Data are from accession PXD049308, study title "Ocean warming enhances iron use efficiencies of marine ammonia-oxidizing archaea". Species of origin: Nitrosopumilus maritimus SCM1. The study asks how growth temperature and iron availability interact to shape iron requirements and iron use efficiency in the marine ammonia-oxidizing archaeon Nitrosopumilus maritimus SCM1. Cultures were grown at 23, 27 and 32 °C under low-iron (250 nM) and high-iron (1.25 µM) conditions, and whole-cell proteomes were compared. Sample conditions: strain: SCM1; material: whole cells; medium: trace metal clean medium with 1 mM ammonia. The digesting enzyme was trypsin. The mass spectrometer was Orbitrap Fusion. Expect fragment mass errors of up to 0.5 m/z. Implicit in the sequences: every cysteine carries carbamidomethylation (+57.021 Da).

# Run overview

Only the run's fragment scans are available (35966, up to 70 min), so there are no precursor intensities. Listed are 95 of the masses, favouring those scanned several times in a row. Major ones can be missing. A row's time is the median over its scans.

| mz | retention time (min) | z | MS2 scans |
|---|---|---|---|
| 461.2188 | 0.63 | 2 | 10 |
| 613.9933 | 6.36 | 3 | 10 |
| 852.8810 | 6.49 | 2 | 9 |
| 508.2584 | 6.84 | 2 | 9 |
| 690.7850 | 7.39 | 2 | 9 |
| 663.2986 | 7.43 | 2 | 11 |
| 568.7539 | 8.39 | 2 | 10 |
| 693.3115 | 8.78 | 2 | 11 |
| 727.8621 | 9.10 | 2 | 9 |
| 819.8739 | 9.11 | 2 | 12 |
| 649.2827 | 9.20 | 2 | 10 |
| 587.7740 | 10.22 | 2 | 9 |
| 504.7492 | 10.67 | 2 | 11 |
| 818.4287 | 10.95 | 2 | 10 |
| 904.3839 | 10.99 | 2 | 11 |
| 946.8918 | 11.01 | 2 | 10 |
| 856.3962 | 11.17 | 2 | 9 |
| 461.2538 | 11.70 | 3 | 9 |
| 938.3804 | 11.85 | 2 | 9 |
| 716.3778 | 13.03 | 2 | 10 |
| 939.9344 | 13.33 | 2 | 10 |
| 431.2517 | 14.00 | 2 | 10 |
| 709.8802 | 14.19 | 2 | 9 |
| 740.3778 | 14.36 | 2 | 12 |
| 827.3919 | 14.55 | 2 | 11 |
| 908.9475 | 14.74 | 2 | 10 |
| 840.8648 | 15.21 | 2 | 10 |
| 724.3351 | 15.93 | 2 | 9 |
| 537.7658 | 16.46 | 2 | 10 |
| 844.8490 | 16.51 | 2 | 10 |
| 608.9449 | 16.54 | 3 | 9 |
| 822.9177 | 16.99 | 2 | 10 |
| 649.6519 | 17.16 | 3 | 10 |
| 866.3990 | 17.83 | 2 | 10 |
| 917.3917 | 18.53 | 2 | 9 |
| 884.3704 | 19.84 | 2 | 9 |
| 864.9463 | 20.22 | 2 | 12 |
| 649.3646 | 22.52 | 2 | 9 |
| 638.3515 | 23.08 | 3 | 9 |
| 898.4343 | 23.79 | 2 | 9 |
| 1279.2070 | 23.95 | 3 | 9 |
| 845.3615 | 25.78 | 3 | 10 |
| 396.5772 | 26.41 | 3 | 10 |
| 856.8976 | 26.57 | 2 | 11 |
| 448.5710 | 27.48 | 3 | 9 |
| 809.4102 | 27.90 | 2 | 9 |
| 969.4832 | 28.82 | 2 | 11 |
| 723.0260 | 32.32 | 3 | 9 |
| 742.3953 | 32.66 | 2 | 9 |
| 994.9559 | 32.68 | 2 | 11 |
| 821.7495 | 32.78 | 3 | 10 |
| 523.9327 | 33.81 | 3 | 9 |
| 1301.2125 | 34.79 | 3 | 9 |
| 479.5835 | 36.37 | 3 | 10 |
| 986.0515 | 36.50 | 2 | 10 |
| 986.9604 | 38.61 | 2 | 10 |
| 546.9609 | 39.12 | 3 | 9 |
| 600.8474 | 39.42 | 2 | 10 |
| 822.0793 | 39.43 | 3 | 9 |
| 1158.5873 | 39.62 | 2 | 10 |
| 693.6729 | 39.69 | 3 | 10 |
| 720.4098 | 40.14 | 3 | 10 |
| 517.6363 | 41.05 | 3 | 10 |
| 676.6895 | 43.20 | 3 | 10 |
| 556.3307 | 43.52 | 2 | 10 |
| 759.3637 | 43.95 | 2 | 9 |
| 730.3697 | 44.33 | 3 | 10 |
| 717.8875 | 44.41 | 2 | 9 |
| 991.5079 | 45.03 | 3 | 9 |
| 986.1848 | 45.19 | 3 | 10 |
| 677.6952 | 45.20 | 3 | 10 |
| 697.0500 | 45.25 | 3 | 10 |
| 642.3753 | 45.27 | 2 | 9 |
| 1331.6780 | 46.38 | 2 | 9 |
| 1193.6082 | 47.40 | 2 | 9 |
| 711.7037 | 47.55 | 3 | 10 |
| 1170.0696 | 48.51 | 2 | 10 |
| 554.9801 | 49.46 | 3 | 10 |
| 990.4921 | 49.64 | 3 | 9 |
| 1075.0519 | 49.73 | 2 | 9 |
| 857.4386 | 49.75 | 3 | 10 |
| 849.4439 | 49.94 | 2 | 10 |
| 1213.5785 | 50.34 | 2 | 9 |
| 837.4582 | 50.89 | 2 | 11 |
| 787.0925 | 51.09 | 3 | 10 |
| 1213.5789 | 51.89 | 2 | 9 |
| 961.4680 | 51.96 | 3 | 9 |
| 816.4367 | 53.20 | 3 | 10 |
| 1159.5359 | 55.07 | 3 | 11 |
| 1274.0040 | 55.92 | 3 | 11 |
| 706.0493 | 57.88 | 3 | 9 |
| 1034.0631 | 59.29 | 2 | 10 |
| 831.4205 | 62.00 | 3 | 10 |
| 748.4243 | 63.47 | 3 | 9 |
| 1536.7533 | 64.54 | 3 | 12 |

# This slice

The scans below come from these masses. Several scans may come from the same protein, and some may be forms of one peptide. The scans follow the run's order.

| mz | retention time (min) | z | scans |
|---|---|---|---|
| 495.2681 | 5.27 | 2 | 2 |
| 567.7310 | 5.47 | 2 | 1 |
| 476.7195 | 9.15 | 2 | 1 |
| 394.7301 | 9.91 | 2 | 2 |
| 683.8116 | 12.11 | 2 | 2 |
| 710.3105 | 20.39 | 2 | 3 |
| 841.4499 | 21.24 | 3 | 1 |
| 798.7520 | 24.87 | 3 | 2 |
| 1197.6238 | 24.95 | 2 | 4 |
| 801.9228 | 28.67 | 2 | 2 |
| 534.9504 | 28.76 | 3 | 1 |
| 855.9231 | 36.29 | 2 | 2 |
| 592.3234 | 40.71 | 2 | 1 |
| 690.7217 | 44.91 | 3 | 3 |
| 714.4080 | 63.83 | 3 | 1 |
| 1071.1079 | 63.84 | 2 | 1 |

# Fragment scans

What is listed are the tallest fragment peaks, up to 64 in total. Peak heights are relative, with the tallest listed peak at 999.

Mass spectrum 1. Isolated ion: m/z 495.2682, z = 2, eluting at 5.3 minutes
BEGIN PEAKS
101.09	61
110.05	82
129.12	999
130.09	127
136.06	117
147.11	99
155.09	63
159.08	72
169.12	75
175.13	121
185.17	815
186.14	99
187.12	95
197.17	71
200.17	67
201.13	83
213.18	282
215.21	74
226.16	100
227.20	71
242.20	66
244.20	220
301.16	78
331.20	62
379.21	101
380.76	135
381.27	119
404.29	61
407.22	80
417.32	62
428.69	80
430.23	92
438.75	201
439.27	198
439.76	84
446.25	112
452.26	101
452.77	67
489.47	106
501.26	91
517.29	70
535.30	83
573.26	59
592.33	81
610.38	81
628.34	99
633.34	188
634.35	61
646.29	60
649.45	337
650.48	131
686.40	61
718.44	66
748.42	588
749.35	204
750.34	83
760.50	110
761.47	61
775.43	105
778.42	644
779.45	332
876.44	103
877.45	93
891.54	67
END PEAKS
Peptide call: LKDSEIER
Est. probability: 90%
Alternatives: -
Protein: Uncharacterized protein (Nmar_1738, A9A2V7)
Ions assigned:
  175.13 y1+
  242.20 b2+
  417.32 y3+
  438.75 y7++
  573.26 b5+
  633.34 y5+
  634.35 y5+ M+1
  686.40 b6+
  748.42 y6+
  749.35 y6+ M+1
  876.44 y7+

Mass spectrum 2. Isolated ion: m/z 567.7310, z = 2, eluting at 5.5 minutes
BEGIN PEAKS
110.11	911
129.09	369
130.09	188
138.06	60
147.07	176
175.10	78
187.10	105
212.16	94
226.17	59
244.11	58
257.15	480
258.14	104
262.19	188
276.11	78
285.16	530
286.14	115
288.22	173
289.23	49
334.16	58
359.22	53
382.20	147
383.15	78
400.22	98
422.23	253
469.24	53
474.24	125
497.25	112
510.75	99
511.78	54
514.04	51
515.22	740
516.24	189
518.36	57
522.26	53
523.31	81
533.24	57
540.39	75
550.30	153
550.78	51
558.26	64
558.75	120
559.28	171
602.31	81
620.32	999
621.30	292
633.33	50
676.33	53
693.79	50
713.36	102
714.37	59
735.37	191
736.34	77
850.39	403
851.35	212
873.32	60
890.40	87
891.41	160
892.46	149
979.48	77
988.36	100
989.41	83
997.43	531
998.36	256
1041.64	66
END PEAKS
Peptide call: HFDDPTCDK
Est. probability: 99%
Alternatives: -
Protein: Uncharacterized protein (Nmar_1364, A9A2M1)
Ions assigned:
  129.09 y1-H2O+
  147.07 y1+
  244.11 y2-H2O+
  257.15 a2+
  262.19 y2+
  285.16 b2+
  359.22 y6-H2O++
  382.20 b3-H2O+
  400.22 b3+
  422.23 y3+
  497.25 b4-H2O+
  515.22 b4+
  516.24 b4+ M+1
  523.31 y4+
  558.75 precursor-H2O++
  602.31 y5-H2O+
  620.32 y5+
  621.30 y5+ M+1
  713.36 b6+
  714.37 b6+ M+1
  735.37 y6+
  736.34 y6+ M+1
  850.39 y7+
  851.35 y7+ M+1
  873.32 b7+
  979.48 y8-H2O+
  988.36 b8+
  997.43 y8+
  998.36 y8+ M+1

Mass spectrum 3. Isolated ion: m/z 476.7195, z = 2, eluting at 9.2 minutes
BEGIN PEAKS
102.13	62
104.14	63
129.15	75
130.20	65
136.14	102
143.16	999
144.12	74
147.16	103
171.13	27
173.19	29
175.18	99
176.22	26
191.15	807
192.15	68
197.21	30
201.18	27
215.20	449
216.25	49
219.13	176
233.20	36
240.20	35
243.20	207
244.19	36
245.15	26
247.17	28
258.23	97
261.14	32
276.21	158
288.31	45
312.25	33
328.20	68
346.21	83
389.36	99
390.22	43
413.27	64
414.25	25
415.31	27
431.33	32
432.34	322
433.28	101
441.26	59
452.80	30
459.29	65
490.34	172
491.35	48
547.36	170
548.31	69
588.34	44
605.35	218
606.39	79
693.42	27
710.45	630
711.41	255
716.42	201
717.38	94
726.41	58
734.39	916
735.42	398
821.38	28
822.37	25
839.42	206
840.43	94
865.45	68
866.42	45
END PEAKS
Peptide call: SMEDTLEK
Est. probability: 99%
Alternatives: -
Protein: Response regulator receiver protein (Nmar_0465, A9A175)
Ions assigned:
  104.14 M immonium
  129.15 y1-H2O+
  147.16 y1+
  191.15 a2+
  201.18 b2-H2O+
  219.13 b2+
  258.23 y2-H2O+
  276.21 y2+
  389.36 y3+
  490.34 y4+
  491.35 y4+ M+1
  588.34 y5-NH3+
  605.35 y5+
  606.39 y5+ M+1
  716.42 y6-H2O+
  734.39 y6+
  735.42 y6+ M+1
  865.45 y7+
  866.42 y7+ M+1

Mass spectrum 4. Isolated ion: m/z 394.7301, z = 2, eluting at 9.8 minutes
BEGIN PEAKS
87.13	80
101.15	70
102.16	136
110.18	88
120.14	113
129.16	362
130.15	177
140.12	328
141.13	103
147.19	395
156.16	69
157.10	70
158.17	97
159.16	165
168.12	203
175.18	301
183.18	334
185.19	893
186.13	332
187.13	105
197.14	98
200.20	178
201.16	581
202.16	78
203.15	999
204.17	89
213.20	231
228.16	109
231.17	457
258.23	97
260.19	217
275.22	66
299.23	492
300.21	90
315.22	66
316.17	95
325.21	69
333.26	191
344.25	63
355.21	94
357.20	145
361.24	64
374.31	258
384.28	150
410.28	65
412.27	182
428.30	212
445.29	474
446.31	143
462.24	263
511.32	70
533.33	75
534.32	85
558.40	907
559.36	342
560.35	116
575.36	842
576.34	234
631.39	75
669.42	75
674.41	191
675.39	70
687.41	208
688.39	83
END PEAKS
Peptide call: TELANLK
Est. probability: 99%
Alternatives: -
Protein: Uncharacterized protein (Nmar_1738, A9A2V7)
Ions assigned:
  129.16 y1-H2O+
  147.19 y1+
  203.15 a2+
  213.20 b2-H2O+
  231.17 b2+
  260.19 y2+
  316.17 a3+
  344.25 b3+
  357.20 y3-NH3+
  374.31 y3+
  428.30 y4-NH3+
  445.29 y4+
  446.31 y4+ M+1
  511.32 b5-H2O+
  558.40 y5+
  559.36 y5+ M+1
  669.42 y6-H2O+
  687.41 y6+
  688.39 y6+ M+1

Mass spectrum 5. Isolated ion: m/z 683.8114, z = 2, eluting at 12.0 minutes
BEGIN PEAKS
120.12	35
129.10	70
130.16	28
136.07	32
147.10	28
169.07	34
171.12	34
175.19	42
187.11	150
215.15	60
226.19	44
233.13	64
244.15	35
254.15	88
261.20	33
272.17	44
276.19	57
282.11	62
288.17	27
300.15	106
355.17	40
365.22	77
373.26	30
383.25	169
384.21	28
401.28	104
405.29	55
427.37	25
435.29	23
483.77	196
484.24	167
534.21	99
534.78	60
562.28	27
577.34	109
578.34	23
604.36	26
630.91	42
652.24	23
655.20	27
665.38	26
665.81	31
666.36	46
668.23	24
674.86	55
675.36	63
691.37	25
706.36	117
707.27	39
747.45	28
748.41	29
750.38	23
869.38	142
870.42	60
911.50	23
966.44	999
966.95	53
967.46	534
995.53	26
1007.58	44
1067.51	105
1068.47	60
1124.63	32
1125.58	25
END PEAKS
Peptide call: EGLTPYEGDETR
Est. probability: 99%
Alternatives: -
Protein: Roadblock/LAMTOR2 domain-containing protein (Nmar_0996, A9A3G0)
Ions assigned:
  136.07 Y immonium
  169.07 b2-H2O+
  175.19 y1+
  187.11 b2+
  272.17 a3+
  276.19 y2+
  282.11 b3-H2O+
  300.15 b3+
  373.26 a4+
  383.25 b4-H2O+
  401.28 b4+
  405.29 y3+
  435.29 y7++
  483.77 y8++
  534.21 y9++
  577.34 y5+
  578.34 y5+ M+1
  674.86 precursor-H2O++
  706.36 y6+
  707.27 y6+ M+1
  869.38 y7+
  870.42 y7+ M+1
  966.44 y8+
  1067.51 y9+
  1068.47 y9+ M+1

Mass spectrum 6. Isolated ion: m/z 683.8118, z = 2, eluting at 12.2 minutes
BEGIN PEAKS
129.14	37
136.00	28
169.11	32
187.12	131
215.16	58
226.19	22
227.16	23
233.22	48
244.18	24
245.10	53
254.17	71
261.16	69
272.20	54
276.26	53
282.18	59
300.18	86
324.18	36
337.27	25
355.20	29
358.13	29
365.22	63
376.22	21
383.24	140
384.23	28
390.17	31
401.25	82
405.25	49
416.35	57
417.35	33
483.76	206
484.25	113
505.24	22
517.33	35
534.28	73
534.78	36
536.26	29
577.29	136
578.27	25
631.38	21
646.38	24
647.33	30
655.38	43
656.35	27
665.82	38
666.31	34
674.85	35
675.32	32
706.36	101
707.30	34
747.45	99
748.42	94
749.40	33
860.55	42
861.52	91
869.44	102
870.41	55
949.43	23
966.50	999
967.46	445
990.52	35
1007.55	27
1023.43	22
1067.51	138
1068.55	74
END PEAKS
The same precursor as scan 5 and at about the same time. Shared peaks include that scan's y3+, y5+, y6+, y7+, y8+, y8++, y9+ and y9++.
Peptide call: EGLTPYEGDETR
Est. probability: 99%
Alternatives: -
Protein: Roadblock/LAMTOR2 domain-containing protein (Nmar_0996, A9A3G0)
Ions assigned:
  169.11 b2-H2O+
  187.12 b2+
  272.20 a3+
  276.26 y2+
  282.18 b3-H2O+
  300.18 b3+
  383.24 b4-H2O+
  401.25 b4+
  405.25 y3+
  483.76 y8++
  534.28 y9++
  577.29 y5+
  578.27 y5+ M+1
  674.85 precursor-H2O++
  706.36 y6+
  707.30 y6+ M+1
  869.44 y7+
  870.41 y7+ M+1
  949.43 y8-NH3+
  966.50 y8+
  967.46 y8+ M+1
  1067.51 y9+
  1068.55 y9+ M+1

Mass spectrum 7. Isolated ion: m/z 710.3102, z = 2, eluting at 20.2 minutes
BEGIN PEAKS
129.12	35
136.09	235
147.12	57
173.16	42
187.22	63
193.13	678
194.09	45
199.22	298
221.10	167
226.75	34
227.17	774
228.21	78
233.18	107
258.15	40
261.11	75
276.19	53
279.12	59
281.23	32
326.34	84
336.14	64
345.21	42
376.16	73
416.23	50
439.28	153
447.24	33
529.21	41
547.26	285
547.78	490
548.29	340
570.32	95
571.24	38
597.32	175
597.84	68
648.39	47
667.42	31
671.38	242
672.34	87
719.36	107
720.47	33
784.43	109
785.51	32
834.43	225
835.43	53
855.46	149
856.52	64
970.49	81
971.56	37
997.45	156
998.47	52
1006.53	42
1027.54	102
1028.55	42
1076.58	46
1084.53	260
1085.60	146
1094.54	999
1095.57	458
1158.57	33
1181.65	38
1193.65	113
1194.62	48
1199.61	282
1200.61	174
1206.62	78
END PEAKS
Peptide call: GYDGGDAITMYEK
Est. probability: 99%
Alternatives: -
Protein: Response regulator receiver protein (Nmar_0465, A9A175)
Ions assigned:
  129.12 y1-H2O+
  136.09 Y immonium
  147.12 y1+
  193.13 a2+
  221.10 b2+
  258.15 y2-H2O+
  276.19 y2+
  336.14 b3+
  376.16 b4-NH3+
  439.28 y3+
  547.26 b6-H2O+
  570.32 y4+
  571.24 y4+ M+1
  671.38 y5+
  672.34 y5+ M+1
  784.43 y6+
  785.51 y6+ M+1
  855.46 y7+
  856.52 y7+ M+1
  970.49 y8+
  971.56 y8+ M+1
  1027.54 y9+
  1028.55 y9+ M+1
  1084.53 y10+
  1085.60 y10+ M+1
  1181.65 y11-H2O+
  1199.61 y11+
  1200.61 y11+ M+1

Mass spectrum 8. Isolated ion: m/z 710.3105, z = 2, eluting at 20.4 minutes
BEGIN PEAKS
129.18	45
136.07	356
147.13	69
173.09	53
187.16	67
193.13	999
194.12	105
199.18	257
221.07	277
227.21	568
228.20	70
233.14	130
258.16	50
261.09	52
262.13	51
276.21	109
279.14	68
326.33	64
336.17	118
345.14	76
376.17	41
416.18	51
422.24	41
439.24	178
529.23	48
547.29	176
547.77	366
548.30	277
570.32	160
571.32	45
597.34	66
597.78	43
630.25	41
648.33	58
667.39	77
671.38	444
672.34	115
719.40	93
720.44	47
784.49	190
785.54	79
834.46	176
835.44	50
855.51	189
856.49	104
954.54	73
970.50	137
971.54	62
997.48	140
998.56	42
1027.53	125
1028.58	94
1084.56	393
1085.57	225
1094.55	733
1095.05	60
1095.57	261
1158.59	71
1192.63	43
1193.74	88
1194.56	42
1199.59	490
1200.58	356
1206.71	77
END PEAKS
The same precursor as scan 7 and at about the same time. The peaks in common include scan 7's y4+, y5+, y6+, y7+, y8+, y9+, y10+ and y11+.
Peptide call: GYDGGDAITMYEK
Est. probability: 99%
Alternatives: -
Protein: Response regulator receiver protein (Nmar_0465, A9A175)
Ions assigned:
  129.18 y1-H2O+
  136.07 Y immonium
  147.13 y1+
  193.13 a2+
  221.07 b2+
  258.16 y2-H2O+
  276.21 y2+
  336.17 b3+
  376.17 b4-NH3+
  439.24 y3+
  547.29 b6-H2O+
  570.32 y4+
  571.32 y4+ M+1
  671.38 y5+
  672.34 y5+ M+1
  784.49 y6+
  785.54 y6+ M+1
  855.51 y7+
  856.49 y7+ M+1
  970.50 y8+
  971.54 y8+ M+1
  1027.53 y9+
  1028.58 y9+ M+1
  1084.56 y10+
  1085.57 y10+ M+1
  1199.59 y11+
  1200.58 y11+ M+1

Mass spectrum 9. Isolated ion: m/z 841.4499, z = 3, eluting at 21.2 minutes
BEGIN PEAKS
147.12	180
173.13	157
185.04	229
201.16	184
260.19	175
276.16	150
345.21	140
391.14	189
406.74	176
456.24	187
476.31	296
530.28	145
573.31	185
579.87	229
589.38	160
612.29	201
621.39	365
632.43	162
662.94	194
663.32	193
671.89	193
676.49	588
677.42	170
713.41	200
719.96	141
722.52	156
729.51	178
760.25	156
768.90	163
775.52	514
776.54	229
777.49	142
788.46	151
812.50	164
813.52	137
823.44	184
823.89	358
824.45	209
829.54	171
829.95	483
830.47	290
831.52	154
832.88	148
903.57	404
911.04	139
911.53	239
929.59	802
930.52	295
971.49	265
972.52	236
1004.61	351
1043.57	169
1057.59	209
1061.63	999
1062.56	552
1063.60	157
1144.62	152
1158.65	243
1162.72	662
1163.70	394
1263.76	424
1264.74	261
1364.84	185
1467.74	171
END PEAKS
Peptide call: KSLSNAQTVQTTTTGTQVSLSEIK
Est. probability: 99%
Alternatives: -
Protein: Uncharacterized protein (Nmar_1738, A9A2V7)
Ions assigned:
  147.12 y1+
  260.19 y2+
  476.31 y4+
  530.28 b5+
  579.87 b11++
  589.38 y5+
  621.39 b12-H2O++
  632.43 y12++
  671.89 b13-H2O++
  676.49 y6+
  677.42 y6+ M+1
  722.52 b14-H2O++
  729.51 b7+
  760.25 b15++
  775.52 y7+
  776.54 y7+ M+1
  788.46 y15-H2O++
  812.50 b8-H2O+
  830.47 b8+
  831.52 b8+ M+1
  903.57 y8+
  911.53 b9-H2O+
  929.59 b9+
  930.52 b9+ M+1
  1004.61 y9+
  1043.57 y10-H2O+
  1057.59 b10+
  1061.63 y10+
  1062.56 y10+ M+1
  1158.65 b11+
  1162.72 y11+
  1163.70 y11+ M+1
  1263.76 y12+
  1264.74 y12+ M+1
  1364.84 y13+

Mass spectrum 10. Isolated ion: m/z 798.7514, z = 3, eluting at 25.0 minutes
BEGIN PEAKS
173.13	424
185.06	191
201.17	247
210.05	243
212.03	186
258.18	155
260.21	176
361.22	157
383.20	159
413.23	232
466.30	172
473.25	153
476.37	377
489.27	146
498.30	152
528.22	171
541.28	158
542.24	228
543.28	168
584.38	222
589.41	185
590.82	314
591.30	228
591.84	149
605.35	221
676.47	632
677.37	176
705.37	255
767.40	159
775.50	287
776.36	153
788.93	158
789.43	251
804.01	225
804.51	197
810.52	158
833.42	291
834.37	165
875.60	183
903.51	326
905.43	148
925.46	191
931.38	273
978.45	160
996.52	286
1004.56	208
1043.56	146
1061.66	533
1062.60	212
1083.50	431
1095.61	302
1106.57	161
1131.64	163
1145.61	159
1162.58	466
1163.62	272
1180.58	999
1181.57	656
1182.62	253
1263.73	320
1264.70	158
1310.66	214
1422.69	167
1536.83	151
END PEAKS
Compared with scan 9, this peptide measures about 128.10 Da lighter. Shared peaks include scan 9's y5+, y6+, y7+, y8+, y9+, y10+, y11+ and y12+.
Peptide call: SLSNAQTVQTTTTGTQVSLSEIK
Est. probability: 99%
Alternatives: -
Protein: Uncharacterized protein (Nmar_1738, A9A2V7)
Ions assigned:
  173.13 a2+
  201.17 b2+
  260.21 y2+
  473.25 b5+
  476.37 y4+
  584.38 b6-NH3+
  589.41 y5+
  676.47 y6+
  677.37 y6+ M+1
  775.50 y7+
  776.36 y7+ M+1
  810.52 b16++
  903.51 y8+
  1004.56 y9+
  1043.56 y10-H2O+
  1061.66 y10+
  1062.60 y10+ M+1
  1131.64 b11+
  1162.58 y11+
  1163.62 y11+ M+1
  1263.73 y12+
  1264.70 y12+ M+1

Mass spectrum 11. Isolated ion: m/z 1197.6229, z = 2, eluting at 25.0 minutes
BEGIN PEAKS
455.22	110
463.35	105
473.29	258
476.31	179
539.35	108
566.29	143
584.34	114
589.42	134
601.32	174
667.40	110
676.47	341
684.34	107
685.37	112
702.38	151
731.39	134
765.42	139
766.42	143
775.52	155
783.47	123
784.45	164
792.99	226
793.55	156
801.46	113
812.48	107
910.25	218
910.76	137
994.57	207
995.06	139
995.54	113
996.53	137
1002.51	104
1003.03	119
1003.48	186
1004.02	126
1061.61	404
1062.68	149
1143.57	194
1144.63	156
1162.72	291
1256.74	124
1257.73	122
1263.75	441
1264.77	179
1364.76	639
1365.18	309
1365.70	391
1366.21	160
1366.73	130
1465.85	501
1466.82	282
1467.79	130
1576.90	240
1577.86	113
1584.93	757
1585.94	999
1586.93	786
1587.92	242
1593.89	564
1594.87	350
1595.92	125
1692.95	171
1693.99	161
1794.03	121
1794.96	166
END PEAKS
Same neutral mass as scan 10, in a different charge state and at about the same time. Shared peaks include that scan's b5+, y4+, y5+, y6+, y7+, y10+, y11+ and y12+.
Peptide call: SLSNAQTVQTTTTGTQVSLSEIK
Est. probability: 99%
Alternatives: -
Protein: Uncharacterized protein (Nmar_1738, A9A2V7)
Ions assigned:
  455.22 b5-H2O+
  473.29 b5+
  476.31 y4+
  584.34 b6-NH3+
  589.42 y5+
  601.32 b6+
  676.47 y6+
  684.34 b7-H2O+
  685.37 b7-NH3+
  702.38 b7+
  775.52 y7+
  783.47 b8-H2O+
  784.45 b8-NH3+
  801.46 b8+
  1002.51 a10+
  1061.61 y10+
  1062.68 y10+ M+1
  1162.72 y11+
  1263.75 y12+
  1264.77 y12+ M+1
  1364.76 y13+
  1465.85 y14+
  1466.82 y14+ M+1
  1576.90 y15-NH3+
  1577.86 y15-NH3+ M+1
  1593.89 y15+
  1594.87 y15+ M+1
  1692.95 y16+
  1693.99 y16+ M+1
  1794.03 y17+
  1794.96 y17+ M+1

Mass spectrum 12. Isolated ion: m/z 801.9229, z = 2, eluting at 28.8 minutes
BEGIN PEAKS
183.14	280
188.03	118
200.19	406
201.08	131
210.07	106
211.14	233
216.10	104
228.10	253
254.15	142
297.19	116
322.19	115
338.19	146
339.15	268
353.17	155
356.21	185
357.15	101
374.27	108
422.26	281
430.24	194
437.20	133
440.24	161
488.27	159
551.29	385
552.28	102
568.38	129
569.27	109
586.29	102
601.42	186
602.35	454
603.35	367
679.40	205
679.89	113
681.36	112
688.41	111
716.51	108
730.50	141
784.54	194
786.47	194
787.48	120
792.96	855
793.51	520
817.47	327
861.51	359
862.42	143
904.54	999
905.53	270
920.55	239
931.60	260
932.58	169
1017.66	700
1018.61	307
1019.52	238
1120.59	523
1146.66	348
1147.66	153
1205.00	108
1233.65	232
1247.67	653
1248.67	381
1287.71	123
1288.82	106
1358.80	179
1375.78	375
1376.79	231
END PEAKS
Peptide call: QVQTELSSELNNLK
Est. probability: 99%
Alternatives: -
Protein: Uncharacterized protein (Nmar_1738, A9A2V7)
Ions assigned:
  200.19 a2+
  211.14 b2-NH3+
  228.10 b2+
  338.19 b3-H2O+
  339.15 b3-NH3+
  356.21 b3+
  374.27 y3+
  440.24 b4-NH3+
  488.27 y4+
  568.38 b5-H2O+
  586.29 b5+
  601.42 y5+
  681.36 b6-H2O+
  688.41 y12++
  730.50 y6+
  786.47 b7+
  787.48 b7+ M+1
  792.96 precursor-H2O++
  817.47 y7+
  904.54 y8+
  905.53 y8+ M+1
  1017.66 y9+
  1018.61 y9+ M+1
  1146.66 y10+
  1147.66 y10+ M+1
  1247.67 y11+
  1248.67 y11+ M+1
  1375.78 y12+
  1376.79 y12+ M+1

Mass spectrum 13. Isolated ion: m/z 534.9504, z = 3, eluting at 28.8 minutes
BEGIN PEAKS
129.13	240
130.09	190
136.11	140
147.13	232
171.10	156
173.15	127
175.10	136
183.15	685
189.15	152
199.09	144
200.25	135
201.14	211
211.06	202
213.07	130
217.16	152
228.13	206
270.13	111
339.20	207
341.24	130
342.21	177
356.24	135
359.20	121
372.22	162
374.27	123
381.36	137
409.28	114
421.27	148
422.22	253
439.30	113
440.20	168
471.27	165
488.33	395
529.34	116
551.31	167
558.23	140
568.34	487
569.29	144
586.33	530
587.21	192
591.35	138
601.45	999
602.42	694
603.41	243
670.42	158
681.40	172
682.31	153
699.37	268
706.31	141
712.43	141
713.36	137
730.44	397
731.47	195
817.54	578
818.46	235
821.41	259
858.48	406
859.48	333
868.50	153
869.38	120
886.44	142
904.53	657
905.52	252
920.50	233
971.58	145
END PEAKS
The same neutral mass as scan 12, at another charge and at about the same time. Recurring here: scan 12's b3+, b5+, y3+, y4+, y5+, y6+, y7+ and y8+.
Peptide call: QVQTELSSELNNLK
Est. probability: 99%
Alternatives: -
Protein: Uncharacterized protein (Nmar_1738, A9A2V7)
Ions assigned:
  129.13 y1-H2O+
  147.13 y1+
  228.13 b2+
  339.20 b3-NH3+
  356.24 b3+
  374.27 y3+
  409.28 y7++
  439.30 b4-H2O+
  471.27 y4-NH3+
  488.33 y4+
  558.23 b10++ or a5+
  568.34 b5-H2O+
  586.33 b5+
  587.21 b5+ M+1
  601.45 y5+
  681.40 b6-H2O+
  699.37 b6+
  712.43 y6-H2O+
  730.44 y6+
  731.47 y6+ M+1
  817.54 y7+
  818.46 y7+ M+1
  904.53 y8+
  905.52 y8+ M+1

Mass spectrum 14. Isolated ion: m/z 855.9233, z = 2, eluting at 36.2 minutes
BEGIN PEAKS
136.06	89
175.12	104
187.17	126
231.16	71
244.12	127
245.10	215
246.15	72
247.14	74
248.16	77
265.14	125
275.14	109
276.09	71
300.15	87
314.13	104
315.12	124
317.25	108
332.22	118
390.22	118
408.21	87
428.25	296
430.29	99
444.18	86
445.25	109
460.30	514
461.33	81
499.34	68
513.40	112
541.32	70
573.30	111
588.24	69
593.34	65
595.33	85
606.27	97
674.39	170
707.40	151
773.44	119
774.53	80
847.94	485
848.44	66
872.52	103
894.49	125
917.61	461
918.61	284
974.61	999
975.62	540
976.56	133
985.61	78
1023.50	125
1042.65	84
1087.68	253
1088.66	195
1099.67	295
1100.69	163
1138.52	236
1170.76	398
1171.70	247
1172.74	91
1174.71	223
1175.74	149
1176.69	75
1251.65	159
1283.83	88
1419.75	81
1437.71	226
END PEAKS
Peptide call: EYDESLGPINYLAAR
Est. probability: 99%
Alternatives: -
Protein: Roadblock/LAMTOR2 domain-containing protein (Nmar_0996, A9A3G0)
Ions assigned:
  136.06 Y immonium
  175.12 y1+
  265.14 a2+
  275.14 b2-H2O+
  300.15 y3-NH3+
  317.25 y3+
  390.22 b3-H2O+
  408.21 b3+
  430.29 y4+
  593.34 y5+
  606.27 b5-H2O+
  707.40 y6+
  917.61 y8+
  918.61 y8+ M+1
  974.61 y9+
  975.62 y9+ M+1
  1087.68 y10+
  1088.66 y10+ M+1
  1174.71 y11+
  1175.74 y11+ M+1
  1437.71 a13+

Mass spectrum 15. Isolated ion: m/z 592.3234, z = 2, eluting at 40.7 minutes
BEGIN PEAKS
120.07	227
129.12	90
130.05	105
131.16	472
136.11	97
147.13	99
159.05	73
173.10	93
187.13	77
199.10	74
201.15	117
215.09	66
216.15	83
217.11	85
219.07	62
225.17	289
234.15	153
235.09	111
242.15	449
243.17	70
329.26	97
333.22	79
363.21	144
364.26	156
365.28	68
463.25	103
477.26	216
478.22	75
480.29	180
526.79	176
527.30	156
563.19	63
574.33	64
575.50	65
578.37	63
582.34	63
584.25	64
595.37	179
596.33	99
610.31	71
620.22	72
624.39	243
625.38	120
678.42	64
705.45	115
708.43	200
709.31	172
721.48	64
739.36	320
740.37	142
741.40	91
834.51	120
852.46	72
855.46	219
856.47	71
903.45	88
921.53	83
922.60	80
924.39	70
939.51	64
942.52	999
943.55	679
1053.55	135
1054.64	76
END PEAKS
Peptide call: LQSFLDFVSK
Est. probability: 99%
Alternatives: -
Protein: Roadblock/LAMTOR2 domain-containing protein (Nmar_0996, A9A3G0)
Ions assigned:
  120.07 F immonium
  129.12 y1-H2O+
  130.05 y1-NH3+
  147.13 y1+
  216.15 y2-H2O+
  217.11 y2-NH3+
  225.17 b2-NH3+
  234.15 y2+
  242.15 b2+
  329.26 b3+
  333.22 y3+
  463.25 y4-NH3+
  480.29 y4+
  578.37 y5-NH3+
  595.37 y5+
  708.43 y6+
  834.51 b7-NH3+
  855.46 y7+
  856.47 y7+ M+1
  942.52 y8+
  943.55 y8+ M+1
  1053.55 y9-NH3+
  1054.64 y9-NH3+ M+1

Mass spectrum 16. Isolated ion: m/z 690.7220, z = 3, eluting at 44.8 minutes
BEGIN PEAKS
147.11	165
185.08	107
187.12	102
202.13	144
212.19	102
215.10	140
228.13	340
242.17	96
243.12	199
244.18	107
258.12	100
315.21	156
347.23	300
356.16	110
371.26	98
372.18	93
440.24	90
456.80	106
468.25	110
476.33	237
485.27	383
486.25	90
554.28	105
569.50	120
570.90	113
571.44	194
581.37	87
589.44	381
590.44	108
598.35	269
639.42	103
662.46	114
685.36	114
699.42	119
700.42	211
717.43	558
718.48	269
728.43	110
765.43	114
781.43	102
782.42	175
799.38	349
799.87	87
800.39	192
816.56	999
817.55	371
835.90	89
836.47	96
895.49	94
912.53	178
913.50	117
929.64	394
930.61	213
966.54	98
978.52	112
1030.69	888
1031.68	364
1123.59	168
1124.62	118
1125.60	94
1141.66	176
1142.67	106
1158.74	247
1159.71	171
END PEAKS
Peptide call: LNQEISNLQTLVQIESLK
Est. probability: 99%
Alternatives: -
Protein: Uncharacterized protein (Nmar_1738, A9A2V7)
Ions assigned:
  147.11 y1+
  228.13 b2+
  347.23 y3+
  356.16 b3+
  468.25 b4-NH3+
  476.33 y4+
  485.27 b4+
  486.25 b4+ M+1
  571.44 b10++ or y5-H2O+
  581.37 b5-NH3+
  589.44 y5+
  590.44 y5+ M+1
  598.35 b5+
  685.36 b6+
  699.42 y6-H2O+
  700.42 y6-NH3+
  717.43 y6+
  718.48 y6+ M+1
  781.43 b7-H2O+
  782.42 b7-NH3+
  799.38 b7+
  816.56 y7+
  817.55 y7+ M+1
  895.49 b8-NH3+
  912.53 b8+
  913.50 b8+ M+1
  929.64 y8+
  930.61 y8+ M+1
  1030.69 y9+
  1031.68 y9+ M+1
  1123.59 b10-H2O+
  1124.62 b10-H2O+ M+1
  1141.66 b10+
  1142.67 b10+ M+1
  1158.74 y10+
  1159.71 y10+ M+1

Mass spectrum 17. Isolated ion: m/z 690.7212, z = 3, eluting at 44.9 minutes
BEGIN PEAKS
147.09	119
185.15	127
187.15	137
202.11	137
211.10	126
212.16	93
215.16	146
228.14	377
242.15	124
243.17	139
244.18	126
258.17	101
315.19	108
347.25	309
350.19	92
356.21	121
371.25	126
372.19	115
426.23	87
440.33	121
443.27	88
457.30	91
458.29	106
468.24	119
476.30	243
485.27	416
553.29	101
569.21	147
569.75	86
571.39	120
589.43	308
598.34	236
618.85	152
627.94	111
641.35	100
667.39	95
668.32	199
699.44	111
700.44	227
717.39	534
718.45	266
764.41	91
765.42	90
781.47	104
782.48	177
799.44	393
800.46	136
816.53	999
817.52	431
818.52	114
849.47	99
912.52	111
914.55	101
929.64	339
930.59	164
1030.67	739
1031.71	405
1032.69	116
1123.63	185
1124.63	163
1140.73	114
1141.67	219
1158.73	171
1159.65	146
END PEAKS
The same precursor as scan 16 and at about the same time. Shared peaks include scan 16's y3+, y4+, y5+, y6+, y7+, y8+, y9+ and y10+.
Peptide call: LNQEISNLQTLVQIESLK
Est. probability: 99%
Alternatives: -
Protein: Uncharacterized protein (Nmar_1738, A9A2V7)
Ions assigned:
  147.09 y1+
  211.10 b2-NH3+
  228.14 b2+
  243.17 y2-NH3+ or b4++
  347.25 y3+
  356.21 b3+
  458.29 y4-H2O+
  468.24 b4-NH3+
  476.30 y4+
  485.27 b4+
  589.43 y5+
  598.34 b5+
  618.85 b11-H2O++
  667.39 b6-H2O+
  668.32 b6-NH3+ or b12-H2O++
  699.44 y6-H2O+
  700.44 y6-NH3+
  717.39 y6+
  718.45 y6+ M+1
  781.47 b7-H2O+
  799.44 b7+
  800.46 b7+ M+1
  816.53 y7+
  817.52 y7+ M+1
  912.52 b8+
  929.64 y8+
  930.59 y8+ M+1
  1030.67 y9+
  1031.71 y9+ M+1
  1123.63 b10-H2O+
  1124.63 b10-H2O+ M+1
  1140.73 y10-H2O+
  1141.67 b10+
  1158.73 y10+
  1159.65 y10+ M+1

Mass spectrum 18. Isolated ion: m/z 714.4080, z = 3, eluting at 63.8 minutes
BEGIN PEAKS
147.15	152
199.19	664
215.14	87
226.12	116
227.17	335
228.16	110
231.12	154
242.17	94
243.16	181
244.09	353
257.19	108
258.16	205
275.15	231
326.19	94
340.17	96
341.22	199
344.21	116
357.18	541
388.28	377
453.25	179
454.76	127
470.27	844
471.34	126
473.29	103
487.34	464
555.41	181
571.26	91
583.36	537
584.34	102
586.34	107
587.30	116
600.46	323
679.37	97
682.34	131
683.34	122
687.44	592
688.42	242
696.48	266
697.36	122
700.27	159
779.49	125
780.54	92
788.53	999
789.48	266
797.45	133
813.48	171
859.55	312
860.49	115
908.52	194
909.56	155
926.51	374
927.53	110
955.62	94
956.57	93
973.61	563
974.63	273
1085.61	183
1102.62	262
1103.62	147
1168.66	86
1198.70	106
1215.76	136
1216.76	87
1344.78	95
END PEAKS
Peptide call: IINEIITELENATSIVIQK
Est. probability: 99%
Alternatives: -
Protein: Response regulator receiver protein (Nmar_0465, A9A175)
Ions assigned:
  147.15 y1+
  199.19 a2+
  227.17 b2+
  244.09 y4++
  257.19 y2-H2O+
  258.16 y2-NH3+
  275.15 y2+
  341.22 b3+
  344.21 y6++
  388.28 y3+
  453.25 b4-NH3+
  470.27 b4+
  471.34 b4+ M+1
  487.34 y4+
  555.41 a5+
  583.36 b5+
  584.34 b5+ M+1
  600.46 y5+
  679.37 b6-NH3+
  687.44 y6+
  688.42 y6+ M+1
  696.48 b6+
  697.36 b6+ M+1
  779.49 b7-H2O+
  788.53 y7+
  789.48 y7+ M+1
  797.45 b7+
  859.55 y8+
  860.49 y8+ M+1
  908.52 b8-H2O+
  926.51 b8+
  927.53 b8+ M+1
  973.61 y9+
  974.63 y9+ M+1
  1085.61 y10-NH3+
  1102.62 y10+
  1103.62 y10+ M+1
  1168.66 b10+
  1198.70 y11-NH3+
  1215.76 y11+
  1216.76 y11+ M+1
  1344.78 y12+

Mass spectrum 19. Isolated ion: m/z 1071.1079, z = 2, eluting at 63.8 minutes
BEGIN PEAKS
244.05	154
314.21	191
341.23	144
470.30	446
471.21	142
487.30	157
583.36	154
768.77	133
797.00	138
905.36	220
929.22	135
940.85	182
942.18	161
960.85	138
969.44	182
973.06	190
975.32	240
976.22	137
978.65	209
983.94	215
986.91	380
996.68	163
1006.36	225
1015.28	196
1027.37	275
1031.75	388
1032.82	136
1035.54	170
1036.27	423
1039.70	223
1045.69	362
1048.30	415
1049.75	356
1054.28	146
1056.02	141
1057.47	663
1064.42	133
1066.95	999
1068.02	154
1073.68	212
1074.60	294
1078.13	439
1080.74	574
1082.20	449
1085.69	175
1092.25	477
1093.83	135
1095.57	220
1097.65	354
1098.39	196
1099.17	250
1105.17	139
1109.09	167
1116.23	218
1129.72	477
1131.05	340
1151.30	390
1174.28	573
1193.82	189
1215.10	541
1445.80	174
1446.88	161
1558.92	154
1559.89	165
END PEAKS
Same neutral mass as scan 18, in a different charge state and at about the same time. The peaks in common include that scan's b3+, b4+, b5+ and y4+.
Peptide call: IINEIITELENATSIVIQK
Est. probability: 90%
Alternatives: -
Protein: Response regulator receiver protein (Nmar_0465, A9A175)
Ions assigned:
  341.23 b3+
  470.30 b4+
  471.21 b4+ M+1
  487.30 y4+
  583.36 b5+
  1039.70 b9+
  1445.80 y13+
  1446.88 y13+ M+1
  1558.92 y14+
  1559.89 y14+ M+1

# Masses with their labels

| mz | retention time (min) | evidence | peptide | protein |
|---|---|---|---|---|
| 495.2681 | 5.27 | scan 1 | LKDSEIER | Uncharacterized protein (A9A2V7) |
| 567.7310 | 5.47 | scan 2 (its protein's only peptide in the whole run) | HFDDPTCDK | Uncharacterized protein (A9A2M1) (rests on one peptide) |
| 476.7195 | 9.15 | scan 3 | SMEDTLEK | Response regulator receiver protein (A9A175) |
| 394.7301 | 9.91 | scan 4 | TELANLK | Uncharacterized protein (A9A2V7) |
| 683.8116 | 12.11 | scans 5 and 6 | EGLTPYEGDETR | Roadblock/LAMTOR2 domain-containing protein (A9A3G0) |
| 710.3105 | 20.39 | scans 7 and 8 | GYDGGDAITMYEK | Response regulator receiver protein (A9A175) |
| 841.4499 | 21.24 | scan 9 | KSLSNAQTVQTTTTGTQVSLSEIK | Uncharacterized protein (A9A2V7) |
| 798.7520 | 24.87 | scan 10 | SLSNAQTVQTTTTGTQVSLSEIK | Uncharacterized protein (A9A2V7) |
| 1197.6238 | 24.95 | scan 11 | SLSNAQTVQTTTTGTQVSLSEIK | Uncharacterized protein (A9A2V7) |
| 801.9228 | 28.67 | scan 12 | QVQTELSSELNNLK | Uncharacterized protein (A9A2V7) |
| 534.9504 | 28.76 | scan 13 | QVQTELSSELNNLK | Uncharacterized protein (A9A2V7) |
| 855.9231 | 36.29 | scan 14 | EYDESLGPINYLAAR | Roadblock/LAMTOR2 domain-containing protein (A9A3G0) |
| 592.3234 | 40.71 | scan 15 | LQSFLDFVSK | Roadblock/LAMTOR2 domain-containing protein (A9A3G0) |
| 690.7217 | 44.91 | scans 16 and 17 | LNQEISNLQTLVQIESLK | Uncharacterized protein (A9A2V7) |
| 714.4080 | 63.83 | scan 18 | IINEIITELENATSIVIQK | Response regulator receiver protein (A9A175) |
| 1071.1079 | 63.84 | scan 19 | IINEIITELENATSIVIQK | Response regulator receiver protein (A9A175) |

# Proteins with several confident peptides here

- Scans 1, 4, 9, 10, 11, 12, 13, 16 and 17: 6 peptides of Uncharacterized protein (Nmar_1738, A9A2V7). These scans cover residues 72-109 and 114-146 of its 153 residues.
- Scans 3, 7, 8, 18 and 19: 3 peptides of Response regulator receiver protein (Nmar_0465, A9A175). These scans cover residues 32-44, 87-94 and 109-127 of its 128 residues.
- Scans 5, 6, 14 and 15: 3 peptides of Roadblock/LAMTOR2 domain-containing protein (Nmar_0996, A9A3G0). These scans cover residues 42-63 and 69-83 of its 132 residues.